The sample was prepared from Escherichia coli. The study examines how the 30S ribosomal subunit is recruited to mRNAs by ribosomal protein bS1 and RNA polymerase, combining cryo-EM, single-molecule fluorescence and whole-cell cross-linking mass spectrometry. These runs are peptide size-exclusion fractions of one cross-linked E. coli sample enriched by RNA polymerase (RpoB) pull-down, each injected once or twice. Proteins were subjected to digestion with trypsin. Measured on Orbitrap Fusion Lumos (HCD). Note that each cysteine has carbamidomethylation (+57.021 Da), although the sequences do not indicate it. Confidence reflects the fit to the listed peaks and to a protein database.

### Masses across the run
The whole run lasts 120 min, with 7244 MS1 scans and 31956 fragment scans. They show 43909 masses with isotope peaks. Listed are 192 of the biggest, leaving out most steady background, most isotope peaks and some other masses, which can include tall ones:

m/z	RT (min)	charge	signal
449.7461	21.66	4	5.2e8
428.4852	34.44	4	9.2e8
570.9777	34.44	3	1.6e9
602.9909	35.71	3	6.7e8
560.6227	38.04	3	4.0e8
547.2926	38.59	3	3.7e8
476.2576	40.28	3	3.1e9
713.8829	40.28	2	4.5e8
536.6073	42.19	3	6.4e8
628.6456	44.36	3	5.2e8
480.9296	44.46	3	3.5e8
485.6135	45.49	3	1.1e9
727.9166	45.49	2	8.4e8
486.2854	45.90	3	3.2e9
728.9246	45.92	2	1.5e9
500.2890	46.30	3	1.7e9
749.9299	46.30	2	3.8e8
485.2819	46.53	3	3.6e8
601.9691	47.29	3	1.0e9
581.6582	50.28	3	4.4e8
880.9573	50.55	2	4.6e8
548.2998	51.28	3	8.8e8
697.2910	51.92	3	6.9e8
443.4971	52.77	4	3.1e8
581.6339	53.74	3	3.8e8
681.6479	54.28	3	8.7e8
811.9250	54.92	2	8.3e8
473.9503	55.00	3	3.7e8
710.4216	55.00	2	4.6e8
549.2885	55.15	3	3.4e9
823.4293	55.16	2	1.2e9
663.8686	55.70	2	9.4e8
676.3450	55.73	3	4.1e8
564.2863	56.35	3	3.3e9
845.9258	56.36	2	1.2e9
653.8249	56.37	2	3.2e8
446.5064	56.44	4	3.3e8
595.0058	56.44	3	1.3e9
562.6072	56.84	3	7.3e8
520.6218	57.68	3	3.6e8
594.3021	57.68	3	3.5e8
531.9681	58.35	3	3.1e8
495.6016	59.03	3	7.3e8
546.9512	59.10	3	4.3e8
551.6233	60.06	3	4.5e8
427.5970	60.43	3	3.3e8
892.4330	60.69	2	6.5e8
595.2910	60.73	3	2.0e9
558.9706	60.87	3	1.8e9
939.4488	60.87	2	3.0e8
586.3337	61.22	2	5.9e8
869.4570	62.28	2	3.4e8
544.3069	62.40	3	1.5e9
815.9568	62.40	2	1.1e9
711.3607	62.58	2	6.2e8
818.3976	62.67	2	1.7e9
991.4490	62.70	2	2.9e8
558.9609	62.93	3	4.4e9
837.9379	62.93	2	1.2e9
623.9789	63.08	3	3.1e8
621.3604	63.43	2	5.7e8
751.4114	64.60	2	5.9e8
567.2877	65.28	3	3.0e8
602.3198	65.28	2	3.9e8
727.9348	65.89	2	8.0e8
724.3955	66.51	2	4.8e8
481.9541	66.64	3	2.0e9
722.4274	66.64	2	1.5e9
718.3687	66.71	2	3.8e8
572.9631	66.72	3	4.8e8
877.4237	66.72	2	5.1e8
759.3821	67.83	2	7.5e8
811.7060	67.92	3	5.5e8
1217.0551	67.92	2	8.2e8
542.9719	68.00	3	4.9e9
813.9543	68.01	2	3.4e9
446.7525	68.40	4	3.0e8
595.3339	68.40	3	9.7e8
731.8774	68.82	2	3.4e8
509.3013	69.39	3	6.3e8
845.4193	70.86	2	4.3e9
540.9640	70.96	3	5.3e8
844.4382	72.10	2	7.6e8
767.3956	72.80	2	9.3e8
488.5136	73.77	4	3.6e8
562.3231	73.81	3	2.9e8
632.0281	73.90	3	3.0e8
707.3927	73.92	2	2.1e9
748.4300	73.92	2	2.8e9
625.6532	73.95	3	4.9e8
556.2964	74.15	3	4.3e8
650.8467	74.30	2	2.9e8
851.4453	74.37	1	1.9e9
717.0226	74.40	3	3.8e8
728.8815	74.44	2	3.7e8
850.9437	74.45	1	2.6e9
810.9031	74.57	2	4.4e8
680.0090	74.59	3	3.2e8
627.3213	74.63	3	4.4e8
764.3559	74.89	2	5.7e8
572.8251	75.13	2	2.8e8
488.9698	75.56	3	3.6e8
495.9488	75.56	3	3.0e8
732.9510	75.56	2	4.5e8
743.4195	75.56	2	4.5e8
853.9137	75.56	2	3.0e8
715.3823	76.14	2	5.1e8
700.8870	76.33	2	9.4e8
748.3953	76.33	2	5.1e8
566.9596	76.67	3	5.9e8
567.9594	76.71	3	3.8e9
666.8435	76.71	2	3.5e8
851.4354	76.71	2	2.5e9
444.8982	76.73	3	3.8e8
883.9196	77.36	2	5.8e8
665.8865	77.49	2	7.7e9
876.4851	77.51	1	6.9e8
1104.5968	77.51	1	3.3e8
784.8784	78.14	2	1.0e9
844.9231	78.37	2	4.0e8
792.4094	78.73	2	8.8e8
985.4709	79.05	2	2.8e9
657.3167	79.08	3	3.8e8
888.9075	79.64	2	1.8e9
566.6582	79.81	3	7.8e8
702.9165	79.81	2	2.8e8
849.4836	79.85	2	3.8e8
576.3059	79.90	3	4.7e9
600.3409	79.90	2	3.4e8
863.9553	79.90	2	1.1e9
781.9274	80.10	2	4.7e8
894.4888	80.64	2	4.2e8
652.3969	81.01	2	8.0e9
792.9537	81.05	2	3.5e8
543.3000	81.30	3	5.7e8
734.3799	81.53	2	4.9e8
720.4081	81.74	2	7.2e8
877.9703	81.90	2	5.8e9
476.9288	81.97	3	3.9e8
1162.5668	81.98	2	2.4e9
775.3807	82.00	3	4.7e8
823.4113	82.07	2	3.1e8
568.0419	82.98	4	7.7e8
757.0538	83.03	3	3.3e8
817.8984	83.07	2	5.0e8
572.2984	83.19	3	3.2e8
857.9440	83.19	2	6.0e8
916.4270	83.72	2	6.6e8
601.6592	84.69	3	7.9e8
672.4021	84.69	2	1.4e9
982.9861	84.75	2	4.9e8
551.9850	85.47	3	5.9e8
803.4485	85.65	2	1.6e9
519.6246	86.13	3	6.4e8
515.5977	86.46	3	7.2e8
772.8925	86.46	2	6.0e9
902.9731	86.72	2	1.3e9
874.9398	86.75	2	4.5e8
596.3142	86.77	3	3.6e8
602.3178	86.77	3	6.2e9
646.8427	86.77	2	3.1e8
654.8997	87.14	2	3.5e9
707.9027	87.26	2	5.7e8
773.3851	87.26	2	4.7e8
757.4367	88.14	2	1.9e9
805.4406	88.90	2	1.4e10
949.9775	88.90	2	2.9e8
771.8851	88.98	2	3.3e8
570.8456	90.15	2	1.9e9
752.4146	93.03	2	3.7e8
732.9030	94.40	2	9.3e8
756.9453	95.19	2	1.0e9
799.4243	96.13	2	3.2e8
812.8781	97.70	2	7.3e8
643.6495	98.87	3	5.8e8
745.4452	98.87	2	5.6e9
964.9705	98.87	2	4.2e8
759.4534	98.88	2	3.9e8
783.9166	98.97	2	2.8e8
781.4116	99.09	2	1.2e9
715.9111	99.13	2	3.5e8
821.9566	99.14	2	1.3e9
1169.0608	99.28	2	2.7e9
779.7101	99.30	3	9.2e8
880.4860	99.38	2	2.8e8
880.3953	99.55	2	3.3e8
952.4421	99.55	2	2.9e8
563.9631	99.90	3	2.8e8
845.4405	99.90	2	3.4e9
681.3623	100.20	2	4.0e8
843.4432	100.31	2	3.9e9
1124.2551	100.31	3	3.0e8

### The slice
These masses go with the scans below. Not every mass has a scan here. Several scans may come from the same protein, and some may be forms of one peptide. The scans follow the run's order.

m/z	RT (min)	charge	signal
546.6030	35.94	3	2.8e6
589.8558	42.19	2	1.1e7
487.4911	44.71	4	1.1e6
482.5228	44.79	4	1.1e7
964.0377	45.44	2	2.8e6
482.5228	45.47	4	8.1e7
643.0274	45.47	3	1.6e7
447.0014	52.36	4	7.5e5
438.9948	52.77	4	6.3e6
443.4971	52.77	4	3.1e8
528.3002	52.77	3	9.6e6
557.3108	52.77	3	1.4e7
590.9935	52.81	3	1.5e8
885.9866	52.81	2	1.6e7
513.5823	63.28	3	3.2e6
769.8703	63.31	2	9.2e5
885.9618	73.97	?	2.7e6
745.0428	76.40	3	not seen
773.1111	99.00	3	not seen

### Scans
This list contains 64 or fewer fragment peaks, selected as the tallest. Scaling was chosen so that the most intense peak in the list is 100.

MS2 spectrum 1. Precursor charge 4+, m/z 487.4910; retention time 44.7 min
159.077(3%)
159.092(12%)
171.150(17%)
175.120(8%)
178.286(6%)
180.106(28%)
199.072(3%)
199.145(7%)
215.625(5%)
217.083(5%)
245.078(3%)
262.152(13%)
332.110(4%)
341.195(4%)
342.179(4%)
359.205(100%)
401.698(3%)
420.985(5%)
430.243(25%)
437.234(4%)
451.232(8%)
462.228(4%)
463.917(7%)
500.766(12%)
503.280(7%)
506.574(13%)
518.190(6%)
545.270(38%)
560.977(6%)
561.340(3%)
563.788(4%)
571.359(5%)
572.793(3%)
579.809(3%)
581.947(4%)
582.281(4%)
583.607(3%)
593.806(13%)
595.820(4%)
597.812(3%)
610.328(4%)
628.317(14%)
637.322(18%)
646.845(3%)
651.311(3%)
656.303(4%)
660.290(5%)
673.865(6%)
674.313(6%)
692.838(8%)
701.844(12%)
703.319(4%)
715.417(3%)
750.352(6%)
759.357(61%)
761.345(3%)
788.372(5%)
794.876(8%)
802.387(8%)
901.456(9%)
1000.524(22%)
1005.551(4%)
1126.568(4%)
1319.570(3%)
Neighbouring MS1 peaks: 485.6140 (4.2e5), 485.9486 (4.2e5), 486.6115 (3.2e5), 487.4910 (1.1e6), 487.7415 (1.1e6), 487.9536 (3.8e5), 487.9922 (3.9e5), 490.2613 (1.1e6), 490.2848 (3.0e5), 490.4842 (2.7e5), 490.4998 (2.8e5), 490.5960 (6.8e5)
Fragment annotation: 175.12 [y1]; 262.15 [y2]; 359.21 [y3]; 180.11 [y3^2]; 430.24 [y4]; 215.63 [y4^2]; 545.27 [y5]; 674.31 [y6]; 761.35 [y7]; 583.61 [y15^3]; 199.15 [b2]; 651.31 [b6]; 788.37 [b7]; 901.46 [b8]; 451.23 [b8^2]; 1000.52 [b9]; 500.77 [b9^2]; 593.81 [b10^2]; 637.32 [b11^2]; 701.84 [b12^2]; 759.36 [b13^2]; 506.57 [b13^3]; 794.88 [b14^2]; 341.20 [y3-18]; 342.18 [y3-17]; 656.30 [y6-18]; 628.32 [b11-18^2]; 692.84 [b12-18^2]; 750.35 [b13-18^2]; 171.15 [a2]; 199.07 [internal SE-18]; 217.08 [internal SE]; 245.08 [internal DE]; 332.11 [internal SED]; 518.19 [internal WSED]; 159.09 [imm. W]
Proposed peptide: VVDEAHHLVWSEDAPSR (confidence 0.99)

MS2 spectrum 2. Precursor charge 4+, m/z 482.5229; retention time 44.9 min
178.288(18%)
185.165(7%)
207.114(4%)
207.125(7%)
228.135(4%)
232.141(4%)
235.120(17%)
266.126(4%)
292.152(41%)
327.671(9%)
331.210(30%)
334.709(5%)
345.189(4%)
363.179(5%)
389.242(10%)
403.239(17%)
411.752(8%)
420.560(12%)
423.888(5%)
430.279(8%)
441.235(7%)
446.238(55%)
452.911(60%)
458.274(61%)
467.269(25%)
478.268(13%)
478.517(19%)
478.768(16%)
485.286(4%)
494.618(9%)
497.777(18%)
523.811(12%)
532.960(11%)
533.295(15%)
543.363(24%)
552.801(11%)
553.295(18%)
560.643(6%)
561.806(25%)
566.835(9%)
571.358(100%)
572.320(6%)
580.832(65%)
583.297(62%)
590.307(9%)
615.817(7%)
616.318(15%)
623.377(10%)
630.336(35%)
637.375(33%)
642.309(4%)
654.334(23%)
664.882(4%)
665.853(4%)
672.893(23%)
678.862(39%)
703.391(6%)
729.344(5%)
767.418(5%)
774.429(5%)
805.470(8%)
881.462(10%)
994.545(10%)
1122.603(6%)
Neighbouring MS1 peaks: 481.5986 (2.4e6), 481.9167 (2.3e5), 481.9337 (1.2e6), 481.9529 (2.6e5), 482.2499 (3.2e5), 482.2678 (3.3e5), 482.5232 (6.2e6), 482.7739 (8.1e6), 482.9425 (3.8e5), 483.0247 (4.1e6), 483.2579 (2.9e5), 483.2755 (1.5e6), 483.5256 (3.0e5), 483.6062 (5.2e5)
Fragment annotation: 232.14 [y2]; 331.21 [y3]; 446.24 [y4]; 583.30 [y5]; 292.15 [y5^2]; 654.33 [y6]; 327.67 [y6^2]; 767.42 [y7]; 881.46 [y8]; 441.24 [y8^2]; 994.55 [y9]; 497.78 [y9^2]; 1122.60 [y10]; 561.81 [y10^2]; 630.34 [y11^2]; 420.56 [y11^3]; 678.86 [y12^2]; 452.91 [y12^3]; 345.19 [b3]; 458.27 [b4]; 571.36 [b5]; 334.71 [b6^2]; 805.47 [b7]; 403.24 [b7^2]; 467.27 [b8^2]; 523.81 [b9^2]; 580.83 [b10^2]; 637.38 [b11^2]; 672.89 [b12^2]; 494.62 [b13^3]; 532.96 [b14^3]; 552.80 [y10-18^2]; 553.30 [y10-17^2]; 572.32 [b10-17^2]; 430.28 [a4]; 543.36 [a5]; 478.27 [p-17^4]; 207.13 [internal PH-28]; 228.14 [internal LN]; 235.12 [internal PH]; 266.13 [internal HQ]; 363.18 [internal PHQ]; 590.31 [internal PHQLN]; 703.39 [internal PHQLNI]; 478.52 [p-17^4 M+1]; 478.77 [p-17^4 M+2]; 533.30 [b14^3 M+1]
Proposed peptide: RTSLIPHQLNIAHDVGR (confidence 0.99)

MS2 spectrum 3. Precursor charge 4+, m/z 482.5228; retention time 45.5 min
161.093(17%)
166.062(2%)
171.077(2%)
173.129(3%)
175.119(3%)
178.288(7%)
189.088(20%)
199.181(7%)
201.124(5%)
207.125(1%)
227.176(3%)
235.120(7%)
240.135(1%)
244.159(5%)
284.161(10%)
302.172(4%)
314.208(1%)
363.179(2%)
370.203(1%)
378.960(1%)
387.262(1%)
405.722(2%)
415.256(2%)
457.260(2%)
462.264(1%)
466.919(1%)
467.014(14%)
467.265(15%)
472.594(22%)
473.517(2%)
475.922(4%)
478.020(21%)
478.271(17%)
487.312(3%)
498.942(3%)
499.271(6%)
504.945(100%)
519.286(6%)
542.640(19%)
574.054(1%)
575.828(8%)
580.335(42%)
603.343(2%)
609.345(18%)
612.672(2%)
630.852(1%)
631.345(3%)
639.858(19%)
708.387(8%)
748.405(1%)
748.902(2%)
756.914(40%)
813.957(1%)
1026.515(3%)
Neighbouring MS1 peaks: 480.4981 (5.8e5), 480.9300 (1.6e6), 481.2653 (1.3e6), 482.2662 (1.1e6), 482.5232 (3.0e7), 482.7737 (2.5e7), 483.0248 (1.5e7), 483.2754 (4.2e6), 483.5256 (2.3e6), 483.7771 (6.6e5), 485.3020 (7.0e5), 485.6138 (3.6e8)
Fragment annotation: 175.12 [y1]; 487.31 [y4]; 244.16 [y4^2]; 370.20 [y6^2]; 405.72 [y7^2]; 462.26 [y8^2]; 519.29 [y9^2]; 575.83 [y10^2]; 639.86 [y11^2]; 708.39 [y12^2]; 472.59 [y12^3]; 756.91 [y13^2]; 504.95 [y13^3]; 542.64 [y14^3]; 580.34 [y15^3]; 609.35 [y16^3]; 457.26 [y16^4]; 189.09 [b2]; 302.17 [b3]; 415.26 [b4]; 630.85 [y11-18^2]; 748.41 [y13-17^2]; 171.08 [b2-18]; 284.16 [b3-18]; 161.09 [a2]; 387.26 [a4]; 478.02 [p-18^4]; 478.27 [p-17^4]; 173.13 [internal SL-28]; 199.18 [internal LI-28]; 201.12 [internal SL]; 207.13 [internal PH-28]; 227.18 [internal LI]; 235.12 [internal PH]; 314.21 [internal SLI]; 363.18 [internal PHQ]; 748.90 [y13-17^2 M+1]
Proposed peptide: TSLIPHQLNIAHDVGRR (confidence 0.99)

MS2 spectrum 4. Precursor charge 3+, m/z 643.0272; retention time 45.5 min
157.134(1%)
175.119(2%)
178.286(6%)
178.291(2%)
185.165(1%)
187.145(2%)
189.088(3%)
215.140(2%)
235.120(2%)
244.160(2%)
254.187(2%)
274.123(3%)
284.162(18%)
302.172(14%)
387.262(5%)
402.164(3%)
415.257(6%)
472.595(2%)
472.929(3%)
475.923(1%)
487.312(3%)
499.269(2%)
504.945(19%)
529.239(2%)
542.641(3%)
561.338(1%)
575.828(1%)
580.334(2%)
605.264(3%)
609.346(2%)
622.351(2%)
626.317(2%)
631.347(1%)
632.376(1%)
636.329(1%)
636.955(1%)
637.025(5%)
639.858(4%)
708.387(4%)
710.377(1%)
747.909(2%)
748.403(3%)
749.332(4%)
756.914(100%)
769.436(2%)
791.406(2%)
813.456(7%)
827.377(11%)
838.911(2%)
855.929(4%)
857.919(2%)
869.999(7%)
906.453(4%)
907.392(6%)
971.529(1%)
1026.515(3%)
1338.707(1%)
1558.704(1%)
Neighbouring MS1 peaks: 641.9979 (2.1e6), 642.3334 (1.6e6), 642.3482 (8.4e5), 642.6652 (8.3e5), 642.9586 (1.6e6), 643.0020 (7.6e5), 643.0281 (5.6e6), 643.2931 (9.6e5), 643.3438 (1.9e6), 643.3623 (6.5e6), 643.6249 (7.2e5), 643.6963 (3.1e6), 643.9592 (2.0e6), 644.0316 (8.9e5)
The same neutral mass as scan 3, at another charge and at about the same time. Recurring here: scan 3's y4^2, y10^2, y11^2, y12^2, y13^2, y14^3, y15^3 and y16^3.
Fragment annotation: 175.12 [y1]; 487.31 [y4]; 244.16 [y4^2]; 575.83 [y10^2]; 639.86 [y11^2]; 708.39 [y12^2]; 756.91 [y13^2]; 813.46 [y14^2]; 542.64 [y14^3]; 870.00 [y15^2]; 580.33 [y15^3]; 609.35 [y16^3]; 189.09 [b2]; 302.17 [b3]; 415.26 [b4]; 747.91 [y13-18^2]; 748.40 [y13-17^2]; 284.16 [b3-18]; 387.26 [a4]; 637.03 [p-18^3]; 235.12 [internal PH]
Proposed peptide: TSLIPHQLNIAHDVGRR (confidence 0.99)

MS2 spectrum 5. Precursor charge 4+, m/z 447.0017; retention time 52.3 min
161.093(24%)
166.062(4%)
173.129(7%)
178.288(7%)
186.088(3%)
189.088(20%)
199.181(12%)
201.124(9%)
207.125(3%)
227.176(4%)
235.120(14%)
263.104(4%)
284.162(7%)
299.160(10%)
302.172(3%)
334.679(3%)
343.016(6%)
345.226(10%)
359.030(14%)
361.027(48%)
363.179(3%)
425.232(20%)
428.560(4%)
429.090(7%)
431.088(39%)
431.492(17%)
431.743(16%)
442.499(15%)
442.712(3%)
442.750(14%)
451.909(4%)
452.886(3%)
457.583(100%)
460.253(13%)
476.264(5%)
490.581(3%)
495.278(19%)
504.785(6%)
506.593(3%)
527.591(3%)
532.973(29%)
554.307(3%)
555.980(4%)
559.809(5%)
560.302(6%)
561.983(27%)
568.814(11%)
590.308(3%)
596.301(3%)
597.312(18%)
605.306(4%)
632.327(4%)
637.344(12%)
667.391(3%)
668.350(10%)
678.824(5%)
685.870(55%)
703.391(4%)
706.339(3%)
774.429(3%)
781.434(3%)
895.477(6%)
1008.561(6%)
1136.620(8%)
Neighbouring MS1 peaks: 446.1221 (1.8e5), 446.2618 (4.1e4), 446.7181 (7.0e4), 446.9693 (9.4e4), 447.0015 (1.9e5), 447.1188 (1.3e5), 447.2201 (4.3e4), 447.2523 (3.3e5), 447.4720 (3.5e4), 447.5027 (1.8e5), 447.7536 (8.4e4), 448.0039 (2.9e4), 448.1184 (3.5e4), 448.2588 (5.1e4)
Compared with scan 4, the neutral mass is about 142.08 Da lighter. Shared peaks include scan 4's b2 and b3. Shifted by that mass, divided by the ion's charge: scan 4's y4 to 345.23 (y3 here), y10^2 to 504.79 (y9^2 here), y11^2 to 568.81 (y10^2 here), y12^2 to 637.34 (y11^2 here), y13^2 to 685.87 (y12^2 here).
Fragment annotation: 345.23 [y3]; 460.25 [y4]; 597.31 [y5]; 299.16 [y5^2]; 668.35 [y6]; 334.68 [y6^2]; 781.43 [y7]; 895.48 [y8]; 1008.56 [y9]; 504.79 [y9^2]; 1136.62 [y10]; 568.81 [y10^2]; 637.34 [y11^2]; 425.23 [y11^3]; 685.87 [y12^2]; 457.58 [y12^3]; 495.28 [y13^3]; 532.97 [y14^3]; 561.98 [y15^3]; 189.09 [b2]; 302.17 [b3]; 559.81 [y10-18^2]; 560.30 [y10-17^2]; 284.16 [b3-18]; 161.09 [a2]; 442.50 [p-18^4]; 442.75 [p-17^4]; 173.13 [internal SL-28]; 199.18 [internal LI-28]; 201.12 [internal SL]; 207.13 [internal PH-28]; 227.18 [internal LI]; 235.12 [internal PH]; 363.18 [internal PHQ]; 476.26 [internal IPHQ]; 590.31 [internal PHQLN]; 703.39 [internal PHQLNI]
Proposed peptide: TSLIPHQLNIAHDVGR(me) (confidence 0.70) or TSLIPHQLNIAHD(me)VGR (confidence 0.20)
The peaks do not settle the modification site.

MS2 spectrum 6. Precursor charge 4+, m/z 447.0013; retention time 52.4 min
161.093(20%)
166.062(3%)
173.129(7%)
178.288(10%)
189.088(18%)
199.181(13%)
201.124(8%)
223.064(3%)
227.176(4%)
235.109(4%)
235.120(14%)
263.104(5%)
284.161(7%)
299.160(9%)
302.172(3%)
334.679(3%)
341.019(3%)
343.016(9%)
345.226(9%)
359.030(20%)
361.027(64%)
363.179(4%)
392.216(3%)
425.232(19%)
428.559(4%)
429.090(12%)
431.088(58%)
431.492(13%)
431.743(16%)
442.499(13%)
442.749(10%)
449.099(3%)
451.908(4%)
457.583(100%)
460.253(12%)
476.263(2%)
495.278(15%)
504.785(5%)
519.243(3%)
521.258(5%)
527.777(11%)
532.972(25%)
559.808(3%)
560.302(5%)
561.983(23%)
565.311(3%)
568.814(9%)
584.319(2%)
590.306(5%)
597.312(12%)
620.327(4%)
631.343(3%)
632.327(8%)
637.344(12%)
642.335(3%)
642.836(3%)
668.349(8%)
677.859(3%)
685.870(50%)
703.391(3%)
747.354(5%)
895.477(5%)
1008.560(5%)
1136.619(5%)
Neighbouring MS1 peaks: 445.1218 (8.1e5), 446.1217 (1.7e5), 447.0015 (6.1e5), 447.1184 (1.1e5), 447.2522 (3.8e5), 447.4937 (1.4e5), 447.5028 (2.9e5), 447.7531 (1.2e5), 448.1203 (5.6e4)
Relative to scan 4, the neutral mass is about 142.08 Da lighter. Recurring here: scan 4's b2 and b3. Shifted by that mass, divided by the ion's charge: that scan's y4 to 345.23 (y3 here), y10^2 to 504.79 (y9^2 here), y11^2 to 568.81 (y10^2 here), y12^2 to 637.34 (y11^2 here), y13^2 to 685.87 (y12^2 here).
Fragment annotation: 345.23 [y3]; 460.25 [y4]; 597.31 [y5]; 299.16 [y5^2]; 668.35 [y6]; 334.68 [y6^2]; 895.48 [y8]; 1008.56 [y9]; 504.79 [y9^2]; 1136.62 [y10]; 568.81 [y10^2]; 637.34 [y11^2]; 425.23 [y11^3]; 685.87 [y12^2]; 457.58 [y12^3]; 495.28 [y13^3]; 532.97 [y14^3]; 561.98 [y15^3]; 189.09 [b2]; 302.17 [b3]; 559.81 [y10-18^2]; 560.30 [y10-17^2]; 284.16 [b3-18]; 161.09 [a2]; 442.50 [p-18^4]; 442.75 [p-17^4]; 173.13 [internal SL-28]; 199.18 [internal LI-28]; 201.12 [internal SL]; 227.18 [internal LI]; 235.12 [internal PH]; 363.18 [internal PHQ]; 476.26 [internal IPHQ]; 590.31 [internal PHQLN]; 703.39 [internal PHQLNI]
Proposed peptide: TSLIPHQLNIAHDVGR(me) (confidence 0.65) or TSLIPHQLNIAHD(me)VGR (confidence 0.20)
The peaks do not settle the modification site.

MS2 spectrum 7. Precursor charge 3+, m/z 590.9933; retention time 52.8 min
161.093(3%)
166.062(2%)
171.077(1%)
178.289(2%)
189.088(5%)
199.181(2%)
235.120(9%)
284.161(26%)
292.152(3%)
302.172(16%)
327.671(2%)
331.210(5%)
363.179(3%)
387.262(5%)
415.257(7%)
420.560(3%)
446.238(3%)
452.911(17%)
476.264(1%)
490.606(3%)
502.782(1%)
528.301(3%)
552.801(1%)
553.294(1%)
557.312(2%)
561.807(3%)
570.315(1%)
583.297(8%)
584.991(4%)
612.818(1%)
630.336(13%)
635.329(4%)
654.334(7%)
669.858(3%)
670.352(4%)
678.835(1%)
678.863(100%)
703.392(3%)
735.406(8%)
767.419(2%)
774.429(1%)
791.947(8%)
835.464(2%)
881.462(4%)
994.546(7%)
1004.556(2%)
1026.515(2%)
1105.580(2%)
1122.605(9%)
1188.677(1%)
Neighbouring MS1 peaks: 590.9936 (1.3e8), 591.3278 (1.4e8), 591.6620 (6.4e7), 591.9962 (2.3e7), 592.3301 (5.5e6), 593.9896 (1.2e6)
Against scan 4, this peptide measures about 156.10 Da lighter. Recurring here: scan 4's b2, b3 and b4. Moved by the same mass, divided by the ion's charge: that scan's y4 to 331.21 (y3 here), y11^2 to 561.81 (y10^2 here), y12^2 to 630.34 (y11^2 here), y13^2 to 678.86 (y12^2 here), y14^2 to 735.41 (y13^2 here).
Fragment annotation: 331.21 [y3]; 446.24 [y4]; 583.30 [y5]; 292.15 [y5^2]; 654.33 [y6]; 327.67 [y6^2]; 767.42 [y7]; 881.46 [y8]; 994.55 [y9]; 1122.61 [y10]; 561.81 [y10^2]; 630.34 [y11^2]; 678.86 [y12^2]; 735.41 [y13^2]; 490.61 [y13^3]; 791.95 [y14^2]; 528.30 [y14^3]; 835.46 [y15^2]; 557.31 [y15^3]; 189.09 [b2]; 302.17 [b3]; 415.26 [b4]; 1004.56 [b9]; 502.78 [b9^2]; 1188.68 [b11]; 1105.58 [y10-17]; 552.80 [y10-18^2]; 553.29 [y10-17^2]; 669.86 [y12-18^2]; 670.35 [y12-17^2]; 171.08 [b2-18]; 284.16 [b3-18]; 161.09 [a2]; 387.26 [a4]; 584.99 [p-18^3]; 235.12 [internal PH]; 363.18 [internal PHQ]; 476.26 [internal IPHQ]; 703.39 [internal PHQLNI]
Proposed peptide: TSLIPHQLNIAHDVGR (confidence 0.99)

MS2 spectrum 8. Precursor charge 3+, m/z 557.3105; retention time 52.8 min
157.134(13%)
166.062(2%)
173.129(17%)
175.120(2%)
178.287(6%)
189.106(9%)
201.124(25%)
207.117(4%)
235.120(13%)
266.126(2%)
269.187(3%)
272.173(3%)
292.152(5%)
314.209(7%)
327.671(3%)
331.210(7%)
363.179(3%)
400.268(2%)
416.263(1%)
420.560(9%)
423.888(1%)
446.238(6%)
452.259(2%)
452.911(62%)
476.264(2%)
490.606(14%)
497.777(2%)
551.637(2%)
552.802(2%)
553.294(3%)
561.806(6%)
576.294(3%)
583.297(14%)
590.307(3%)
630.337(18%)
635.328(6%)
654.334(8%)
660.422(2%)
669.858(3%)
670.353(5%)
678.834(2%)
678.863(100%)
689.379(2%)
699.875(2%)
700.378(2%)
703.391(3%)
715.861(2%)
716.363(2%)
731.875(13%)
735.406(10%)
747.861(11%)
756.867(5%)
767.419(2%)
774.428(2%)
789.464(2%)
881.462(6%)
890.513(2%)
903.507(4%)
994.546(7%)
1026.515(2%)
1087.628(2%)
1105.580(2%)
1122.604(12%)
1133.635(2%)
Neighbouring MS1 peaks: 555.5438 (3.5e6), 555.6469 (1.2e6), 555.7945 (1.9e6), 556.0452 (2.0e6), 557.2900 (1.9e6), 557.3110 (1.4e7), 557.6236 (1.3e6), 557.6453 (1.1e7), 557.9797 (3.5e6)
Compared with scan 7, the neutral mass is about 101.05 Da lighter. The peaks in common include scan 7's y8, y9, y10, y10^2, y11^2, y12^2, y13^2 and y13^3. Moved by the same mass, divided by the ion's charge: that scan's b3 to 201.12 (b2 here), b4 to 314.21 (b3 here), b9 to 903.51 (b8 here), b9^2 to 452.26 (b8^2 here), b11 to 1087.63 (b10 here).
Fragment annotation: 175.12 [y1]; 331.21 [y3]; 446.24 [y4]; 583.30 [y5]; 292.15 [y5^2]; 654.33 [y6]; 327.67 [y6^2]; 767.42 [y7]; 881.46 [y8]; 994.55 [y9]; 497.78 [y9^2]; 1122.60 [y10]; 561.81 [y10^2]; 630.34 [y11^2]; 678.86 [y12^2]; 452.91 [y12^3]; 735.41 [y13^2]; 490.61 [y13^3]; 201.12 [b2]; 314.21 [b3]; 789.46 [b7]; 903.51 [b8]; 452.26 [b8^2]; 1087.63 [b10]; 1105.58 [y10-17]; 552.80 [y10-18^2]; 553.29 [y10-17^2]; 669.86 [y12-18^2]; 173.13 [a2]; 551.64 [p-17^3]; 235.12 [internal PH]; 266.13 [internal HQ]; 363.18 [internal PHQ]; 476.26 [internal IPHQ]; 590.31 [internal PHQLN]; 703.39 [internal PHQLNI]
Proposed peptide: SLIPHQLNIAHDVGR (confidence 0.99)

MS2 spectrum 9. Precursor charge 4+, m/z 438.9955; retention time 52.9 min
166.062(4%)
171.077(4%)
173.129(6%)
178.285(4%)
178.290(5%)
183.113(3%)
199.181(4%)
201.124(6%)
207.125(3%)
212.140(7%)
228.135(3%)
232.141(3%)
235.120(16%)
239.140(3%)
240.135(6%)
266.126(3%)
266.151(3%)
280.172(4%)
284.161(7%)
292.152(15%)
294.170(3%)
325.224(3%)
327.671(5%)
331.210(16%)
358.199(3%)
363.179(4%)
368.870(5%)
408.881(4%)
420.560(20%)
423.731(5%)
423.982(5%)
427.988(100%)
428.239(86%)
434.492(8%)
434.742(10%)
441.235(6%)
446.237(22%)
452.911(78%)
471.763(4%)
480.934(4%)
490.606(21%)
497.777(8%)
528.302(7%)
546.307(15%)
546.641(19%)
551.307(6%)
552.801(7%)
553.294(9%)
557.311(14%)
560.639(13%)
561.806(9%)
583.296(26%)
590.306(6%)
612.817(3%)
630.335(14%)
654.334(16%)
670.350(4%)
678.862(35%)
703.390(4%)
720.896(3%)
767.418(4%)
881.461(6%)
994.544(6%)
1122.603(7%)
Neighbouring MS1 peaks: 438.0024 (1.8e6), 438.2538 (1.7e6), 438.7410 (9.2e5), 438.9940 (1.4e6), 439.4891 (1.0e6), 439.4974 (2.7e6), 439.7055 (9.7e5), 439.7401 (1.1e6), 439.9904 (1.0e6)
Fragment annotation: 232.14 [y2]; 331.21 [y3]; 446.24 [y4]; 583.30 [y5]; 292.15 [y5^2]; 654.33 [y6]; 327.67 [y6^2]; 767.42 [y7]; 881.46 [y8]; 441.24 [y8^2]; 994.54 [y9]; 497.78 [y9^2]; 1122.60 [y10]; 561.81 [y10^2]; 630.34 [y11^2]; 420.56 [y11^3]; 678.86 [y12^2]; 452.91 [y12^3]; 490.61 [y13^3]; 528.30 [y14^3]; 557.31 [y15^3]; 171.08 [b2]; 284.16 [b3]; 552.80 [y10-18^2]; 553.29 [y10-17^2]; 670.35 [y12-17^2]; 266.15 [b3-18]; 428.24 [b8-17^2]; 434.49 [p-18^4]; 434.74 [p-17^4]; 173.13 [internal SL-28]; 183.11 [internal SL-18]; 201.12 [internal SL]; 207.13 [internal PH-28]; 228.14 [internal LN]; 235.12 [internal PH]; 266.13 [internal HQ]; 363.18 [internal PHQ]; 590.31 [internal PHQLN]; 703.39 [internal PHQLNI]
Proposed peptide: T(-h2o)SLIPHQLNIAHDVGR (confidence 0.45) or TS(-h2o)LIPHQLNIAHDVGR (confidence 0.45)
The peaks do not settle the modification site.

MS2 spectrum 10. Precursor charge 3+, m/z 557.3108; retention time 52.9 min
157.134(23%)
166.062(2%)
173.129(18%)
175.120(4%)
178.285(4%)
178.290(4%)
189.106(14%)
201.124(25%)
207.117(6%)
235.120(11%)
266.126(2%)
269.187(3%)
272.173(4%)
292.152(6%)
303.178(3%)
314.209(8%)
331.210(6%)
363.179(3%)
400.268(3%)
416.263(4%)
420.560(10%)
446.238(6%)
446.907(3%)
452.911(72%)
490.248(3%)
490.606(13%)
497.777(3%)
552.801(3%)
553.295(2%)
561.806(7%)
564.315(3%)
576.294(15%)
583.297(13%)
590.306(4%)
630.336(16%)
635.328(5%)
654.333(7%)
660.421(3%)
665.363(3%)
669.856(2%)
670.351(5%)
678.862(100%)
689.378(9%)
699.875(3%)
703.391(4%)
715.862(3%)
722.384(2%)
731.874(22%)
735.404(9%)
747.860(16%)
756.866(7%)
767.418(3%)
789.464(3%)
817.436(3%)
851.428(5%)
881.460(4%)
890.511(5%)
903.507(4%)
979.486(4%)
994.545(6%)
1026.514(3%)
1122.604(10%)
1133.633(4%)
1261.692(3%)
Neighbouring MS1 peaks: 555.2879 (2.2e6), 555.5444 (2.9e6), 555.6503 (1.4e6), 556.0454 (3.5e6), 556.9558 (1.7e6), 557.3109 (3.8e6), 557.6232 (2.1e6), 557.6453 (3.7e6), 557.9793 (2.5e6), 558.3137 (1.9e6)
The same precursor as scan 8 and at about the same time. Shared peaks include scan 8's y9^2, y10, y10^2, y11^2, y12^2, y12^3, y13^2 and y13^3.
Fragment annotation: 175.12 [y1]; 331.21 [y3]; 446.24 [y4]; 583.30 [y5]; 292.15 [y5^2]; 654.33 [y6]; 767.42 [y7]; 881.46 [y8]; 994.55 [y9]; 497.78 [y9^2]; 1122.60 [y10]; 561.81 [y10^2]; 630.34 [y11^2]; 678.86 [y12^2]; 452.91 [y12^3]; 735.40 [y13^2]; 490.61 [y13^3]; 201.12 [b2]; 314.21 [b3]; 789.46 [b7]; 903.51 [b8]; 552.80 [y10-18^2]; 553.30 [y10-17^2]; 669.86 [y12-18^2]; 173.13 [a2]; 235.12 [internal PH]; 266.13 [internal HQ]; 363.18 [internal PHQ]; 590.31 [internal PHQLN]; 703.39 [internal PHQLNI]
Proposed peptide: SLIPHQLNIAHDVGR (confidence 0.99)

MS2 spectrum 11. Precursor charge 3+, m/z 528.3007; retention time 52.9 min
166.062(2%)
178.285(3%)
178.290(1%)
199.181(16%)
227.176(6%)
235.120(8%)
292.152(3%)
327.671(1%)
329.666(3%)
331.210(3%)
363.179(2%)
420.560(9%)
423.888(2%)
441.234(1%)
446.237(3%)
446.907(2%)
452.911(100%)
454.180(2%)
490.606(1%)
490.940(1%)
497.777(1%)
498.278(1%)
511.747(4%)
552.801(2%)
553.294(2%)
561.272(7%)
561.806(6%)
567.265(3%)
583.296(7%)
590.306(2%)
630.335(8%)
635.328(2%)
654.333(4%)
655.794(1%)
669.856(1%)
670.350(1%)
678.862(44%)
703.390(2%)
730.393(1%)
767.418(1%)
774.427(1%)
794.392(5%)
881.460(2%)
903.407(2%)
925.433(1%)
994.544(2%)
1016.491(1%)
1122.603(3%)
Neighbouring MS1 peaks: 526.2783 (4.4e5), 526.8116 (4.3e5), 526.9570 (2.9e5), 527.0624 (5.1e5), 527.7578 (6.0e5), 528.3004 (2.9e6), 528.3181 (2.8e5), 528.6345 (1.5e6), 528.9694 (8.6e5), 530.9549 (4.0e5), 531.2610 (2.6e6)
Compared with scan 8, this peptide measures about 87.03 Da lighter. The two peak together, so the shorter may have broken off the longer in the ion source. The peaks in common include scan 8's y9, y9^2, y10, y10^2, y11^2, y12^2, y12^3 and y13^3. Moved by the same mass: that scan's b3 to 227.18 (b2 here).
Fragment annotation: 331.21 [y3]; 446.24 [y4]; 583.30 [y5]; 292.15 [y5^2]; 654.33 [y6]; 327.67 [y6^2]; 767.42 [y7]; 881.46 [y8]; 441.23 [y8^2]; 994.54 [y9]; 497.78 [y9^2]; 1122.60 [y10]; 561.81 [y10^2]; 630.34 [y11^2]; 420.56 [y11^3]; 678.86 [y12^2]; 452.91 [y12^3]; 490.61 [y13^3]; 227.18 [b2]; 552.80 [y10-18^2]; 553.29 [y10-17^2]; 669.86 [y12-18^2]; 670.35 [y12-17^2]; 199.18 [a2]; 235.12 [internal PH]; 363.18 [internal PHQ]; 590.31 [internal PHQLN]; 703.39 [internal PHQLNI]; 490.94 [y13^3 M+1]; 498.28 [y9^2 M+1]
Proposed peptide: LIPHQLNIAHDVGR (confidence 0.99)

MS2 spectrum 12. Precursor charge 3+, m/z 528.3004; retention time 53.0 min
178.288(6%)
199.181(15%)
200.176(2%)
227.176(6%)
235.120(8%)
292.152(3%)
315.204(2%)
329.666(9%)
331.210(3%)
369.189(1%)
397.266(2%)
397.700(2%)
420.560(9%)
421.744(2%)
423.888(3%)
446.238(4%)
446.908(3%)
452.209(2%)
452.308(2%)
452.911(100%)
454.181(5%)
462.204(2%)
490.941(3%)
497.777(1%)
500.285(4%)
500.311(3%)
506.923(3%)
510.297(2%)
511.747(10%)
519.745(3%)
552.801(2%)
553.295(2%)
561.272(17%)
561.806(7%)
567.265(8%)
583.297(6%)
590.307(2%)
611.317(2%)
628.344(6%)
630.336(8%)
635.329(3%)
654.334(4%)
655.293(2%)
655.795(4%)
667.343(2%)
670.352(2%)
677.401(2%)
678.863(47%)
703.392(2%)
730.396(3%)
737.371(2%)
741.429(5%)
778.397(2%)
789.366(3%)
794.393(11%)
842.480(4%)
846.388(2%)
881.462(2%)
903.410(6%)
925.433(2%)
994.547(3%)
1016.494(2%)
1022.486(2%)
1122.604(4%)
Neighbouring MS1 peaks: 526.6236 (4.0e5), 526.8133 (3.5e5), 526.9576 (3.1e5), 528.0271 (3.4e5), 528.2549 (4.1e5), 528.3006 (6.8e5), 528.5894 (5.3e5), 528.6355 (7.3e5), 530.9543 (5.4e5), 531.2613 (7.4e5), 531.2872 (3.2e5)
Same precursor as scan 11 and at about the same time. Shared peaks include that scan's y9, y9^2, y10, y10^2, y11^2, y11^3, y12^2 and y12^3.
Fragment annotation: 331.21 [y3]; 446.24 [y4]; 583.30 [y5]; 292.15 [y5^2]; 654.33 [y6]; 881.46 [y8]; 994.55 [y9]; 497.78 [y9^2]; 1122.60 [y10]; 561.81 [y10^2]; 630.34 [y11^2]; 420.56 [y11^3]; 678.86 [y12^2]; 452.91 [y12^3]; 227.18 [b2]; 552.80 [y10-18^2]; 553.30 [y10-17^2]; 670.35 [y12-17^2]; 199.18 [a2]; 590.31 [internal PHQLN]; 703.39 [internal PHQLNI]
Proposed peptide: LIPHQLNIAHDVGR (confidence 0.99)

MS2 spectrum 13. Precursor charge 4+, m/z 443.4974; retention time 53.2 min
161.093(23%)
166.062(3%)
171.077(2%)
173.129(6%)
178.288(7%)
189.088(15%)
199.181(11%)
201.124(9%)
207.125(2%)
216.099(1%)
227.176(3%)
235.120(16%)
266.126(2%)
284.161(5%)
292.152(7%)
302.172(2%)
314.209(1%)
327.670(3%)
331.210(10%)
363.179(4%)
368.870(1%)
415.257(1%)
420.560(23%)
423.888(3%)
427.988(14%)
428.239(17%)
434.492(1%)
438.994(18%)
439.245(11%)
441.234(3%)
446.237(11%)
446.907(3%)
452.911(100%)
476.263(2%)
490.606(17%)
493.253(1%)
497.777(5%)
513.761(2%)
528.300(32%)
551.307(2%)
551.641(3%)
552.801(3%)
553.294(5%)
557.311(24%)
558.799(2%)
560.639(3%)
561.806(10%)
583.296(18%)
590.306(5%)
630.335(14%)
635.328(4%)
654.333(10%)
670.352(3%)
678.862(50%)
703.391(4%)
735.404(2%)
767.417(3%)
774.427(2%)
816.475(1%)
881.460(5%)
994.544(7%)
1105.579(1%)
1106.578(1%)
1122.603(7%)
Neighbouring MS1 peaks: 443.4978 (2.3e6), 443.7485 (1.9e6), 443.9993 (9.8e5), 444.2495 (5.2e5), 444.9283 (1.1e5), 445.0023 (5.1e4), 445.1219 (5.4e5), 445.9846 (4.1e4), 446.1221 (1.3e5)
The same neutral mass as scan 7, at another charge and at about the same time. Recurring here: scan 7's y10, y10^2, y11^2, y12^2, y13^2, y13^3, y14^3 and y15^3.
Fragment annotation: 331.21 [y3]; 446.24 [y4]; 583.30 [y5]; 292.15 [y5^2]; 654.33 [y6]; 327.67 [y6^2]; 767.42 [y7]; 881.46 [y8]; 441.23 [y8^2]; 994.54 [y9]; 497.78 [y9^2]; 1122.60 [y10]; 561.81 [y10^2]; 630.34 [y11^2]; 420.56 [y11^3]; 678.86 [y12^2]; 452.91 [y12^3]; 735.40 [y13^2]; 490.61 [y13^3]; 528.30 [y14^3]; 557.31 [y15^3]; 189.09 [b2]; 302.17 [b3]; 415.26 [b4]; 1105.58 [y10-17]; 552.80 [y10-18^2]; 553.29 [y10-17^2]; 670.35 [y12-17^2]; 171.08 [b2-18]; 284.16 [b3-18]; 161.09 [a2]; 438.99 [p-18^4]; 439.25 [p-17^4]; 173.13 [internal SL-28]; 199.18 [internal LI-28]; 201.12 [internal SL]; 207.13 [internal PH-28]; 227.18 [internal LI]; 235.12 [internal PH]; 266.13 [internal HQ]; 314.21 [internal SLI]; 363.18 [internal PHQ]; 476.26 [internal IPHQ]; 493.25 [internal HQLN]; 590.31 [internal PHQLN]; 703.39 [internal PHQLNI]; 1106.58 [y10-17 M+1]
Proposed peptide: TSLIPHQLNIAHDVGR (confidence 0.99)

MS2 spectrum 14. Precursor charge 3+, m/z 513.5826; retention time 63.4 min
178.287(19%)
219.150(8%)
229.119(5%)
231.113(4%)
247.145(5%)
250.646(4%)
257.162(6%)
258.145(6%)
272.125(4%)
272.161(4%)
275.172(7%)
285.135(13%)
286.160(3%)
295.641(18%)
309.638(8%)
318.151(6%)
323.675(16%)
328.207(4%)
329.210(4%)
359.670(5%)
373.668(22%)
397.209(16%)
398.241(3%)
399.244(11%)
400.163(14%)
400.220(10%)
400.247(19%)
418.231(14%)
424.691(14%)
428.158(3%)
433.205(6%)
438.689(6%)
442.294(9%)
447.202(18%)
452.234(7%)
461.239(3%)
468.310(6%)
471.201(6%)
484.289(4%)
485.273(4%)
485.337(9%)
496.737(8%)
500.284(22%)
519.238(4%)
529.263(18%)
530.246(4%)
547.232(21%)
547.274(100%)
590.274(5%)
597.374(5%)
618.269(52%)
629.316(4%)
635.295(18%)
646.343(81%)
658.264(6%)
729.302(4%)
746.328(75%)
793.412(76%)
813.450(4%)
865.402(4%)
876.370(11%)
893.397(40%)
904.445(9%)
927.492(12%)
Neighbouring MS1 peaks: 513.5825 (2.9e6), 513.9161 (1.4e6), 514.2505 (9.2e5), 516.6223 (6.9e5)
Fragment annotation: 275.17 [y2]; 418.23 [y3]; 547.27 [y4]; 646.34 [y5]; 323.68 [y5^2]; 793.41 [y6]; 397.21 [y6^2]; 461.24 [y7^2]; 285.14 [b2]; 400.16 [b3]; 547.23 [b4]; 618.27 [b5]; 309.64 [b5^2]; 746.33 [b6]; 373.67 [b6^2]; 893.40 [b7]; 447.20 [b7^2]; 496.74 [b8^2]; 257.16 [y2-18]; 258.15 [y2-17]; 400.22 [y3-18]; 529.26 [y4-18]; 530.25 [y4-17]; 629.32 [y5-17]; 904.45 [y7-17]; 452.23 [y7-18^2]; 729.30 [b6-17]; 876.37 [b7-17]; 438.69 [b7-17^2]; 519.24 [a4]; 590.27 [a5]; 865.40 [a7]; 219.15 [internal FV-28]; 229.12 [internal VE]; 247.15 [internal FV]; 272.13 [internal E(me)Q]; 471.20 [internal HDFA]
Proposed peptide: FHDFAQFVEE(me)QK (confidence 0.90)

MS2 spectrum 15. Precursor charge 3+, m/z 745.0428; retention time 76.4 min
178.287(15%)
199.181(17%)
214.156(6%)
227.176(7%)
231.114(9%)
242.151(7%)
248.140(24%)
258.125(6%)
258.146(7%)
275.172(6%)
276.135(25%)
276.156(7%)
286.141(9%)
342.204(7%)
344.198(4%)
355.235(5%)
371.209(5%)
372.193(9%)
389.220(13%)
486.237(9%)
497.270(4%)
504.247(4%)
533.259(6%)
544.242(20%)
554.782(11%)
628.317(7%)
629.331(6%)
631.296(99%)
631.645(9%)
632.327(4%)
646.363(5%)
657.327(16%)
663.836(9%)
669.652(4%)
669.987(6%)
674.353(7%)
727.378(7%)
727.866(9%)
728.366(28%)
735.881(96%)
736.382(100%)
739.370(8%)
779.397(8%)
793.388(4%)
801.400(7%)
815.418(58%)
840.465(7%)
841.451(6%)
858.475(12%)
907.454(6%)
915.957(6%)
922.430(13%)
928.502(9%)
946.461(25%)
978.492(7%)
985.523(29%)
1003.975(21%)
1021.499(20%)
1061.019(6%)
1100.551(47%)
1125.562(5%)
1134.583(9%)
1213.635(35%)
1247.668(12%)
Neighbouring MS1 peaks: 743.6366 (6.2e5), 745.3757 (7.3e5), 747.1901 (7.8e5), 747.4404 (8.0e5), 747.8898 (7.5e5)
Fragment annotation: 275.17 [y2]; 533.26 [y4]; 632.33 [y5]; 779.40 [y6]; 907.45 [y7]; 978.49 [y8]; 1125.56 [y9]; 946.46 [y15^2]; 1003.98 [y16^2]; 669.65 [y16^3]; 227.18 [b2]; 342.20 [b3]; 497.27 [b8^2]; 554.78 [b9^2]; 628.32 [b10^2]; 663.84 [b11^2]; 727.87 [b12^2]; 801.40 [b13^2]; 258.15 [y2-17]; 258.13 [y4-18^2]; 199.18 [a2]; 739.37 [p-17^3]; 669.99 [y16^3 M+1]
Proposed peptide: LLDPNRFHDFAQFVEEQK (confidence 0.99)

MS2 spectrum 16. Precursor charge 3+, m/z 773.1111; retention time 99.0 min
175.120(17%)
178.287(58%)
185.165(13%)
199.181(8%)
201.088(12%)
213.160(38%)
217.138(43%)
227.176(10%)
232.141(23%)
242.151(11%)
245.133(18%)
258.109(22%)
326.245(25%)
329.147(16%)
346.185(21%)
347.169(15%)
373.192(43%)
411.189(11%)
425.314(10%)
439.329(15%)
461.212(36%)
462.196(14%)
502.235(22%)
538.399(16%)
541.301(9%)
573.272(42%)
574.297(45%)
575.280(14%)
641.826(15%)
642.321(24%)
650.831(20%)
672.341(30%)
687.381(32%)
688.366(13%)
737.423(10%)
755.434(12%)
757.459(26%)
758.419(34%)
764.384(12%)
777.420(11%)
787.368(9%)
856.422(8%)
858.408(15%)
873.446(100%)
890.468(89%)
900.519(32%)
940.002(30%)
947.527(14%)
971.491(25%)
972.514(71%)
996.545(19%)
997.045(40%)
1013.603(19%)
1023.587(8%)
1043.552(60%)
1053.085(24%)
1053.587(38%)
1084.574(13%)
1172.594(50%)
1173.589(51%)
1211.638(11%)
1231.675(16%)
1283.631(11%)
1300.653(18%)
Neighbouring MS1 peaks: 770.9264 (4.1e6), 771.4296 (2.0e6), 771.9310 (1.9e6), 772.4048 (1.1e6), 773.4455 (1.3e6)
Fragment annotation: 175.12 [y1]; 1211.64 [y9]; 777.42 [y12^2]; 890.47 [y14^2]; 940.00 [y15^2]; 996.55 [y16^2]; 1053.09 [y17^2]; 213.16 [b2]; 326.25 [b3]; 439.33 [b4]; 538.40 [b5]; 185.17 [a2]; 997.05 [y16^2 M+1]; 1053.59 [y17^2 M+1]
Proposed peptide: VLIIVPETLQHQWLVEMLR (confidence 0.90)

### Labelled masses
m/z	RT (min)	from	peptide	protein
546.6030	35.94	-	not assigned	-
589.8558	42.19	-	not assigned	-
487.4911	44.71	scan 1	VVDEAHHLVWSEDAPSR	rapA
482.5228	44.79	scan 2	RTSLIPHQLNIAHDVGR	rapA
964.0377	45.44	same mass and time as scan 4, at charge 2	TSLIPHQLNIAHDVGRR	rapA
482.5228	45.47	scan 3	TSLIPHQLNIAHDVGRR	rapA
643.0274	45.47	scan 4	TSLIPHQLNIAHDVGRR	rapA
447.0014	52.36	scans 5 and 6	TSLIPHQLNIAHDVGR(me) (site uncertain)	rapA
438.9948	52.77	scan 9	T(-h2o)SLIPHQLNIAHDVGR (site uncertain)	rapA
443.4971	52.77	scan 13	TSLIPHQLNIAHDVGR	rapA
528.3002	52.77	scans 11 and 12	LIPHQLNIAHDVGR	rapA
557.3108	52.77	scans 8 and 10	SLIPHQLNIAHDVGR	rapA
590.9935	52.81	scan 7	TSLIPHQLNIAHDVGR	rapA
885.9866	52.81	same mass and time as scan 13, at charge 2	TSLIPHQLNIAHDVGR	rapA
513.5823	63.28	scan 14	FHDFAQFVEE(me)QK	rapA
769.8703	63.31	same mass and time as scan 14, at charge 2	FHDFAQFVEE(me)QK	rapA
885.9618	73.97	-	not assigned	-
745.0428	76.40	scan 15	LLDPNRFHDFAQFVEEQK	rapA
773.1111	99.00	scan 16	VLIIVPETLQHQWLVEMLR	rapA

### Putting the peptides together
- Scans 1, 2, 3, 4, 5, 6, 7, 8, 9, 10, 11, 12, 13, 14, 15 and 16: 9 peptides of RNA polymerase-associated protein RapA (rapA, P60241). These scans cover residues 151-168, 203-221, 278-294 and 330-347 of its 968 residues.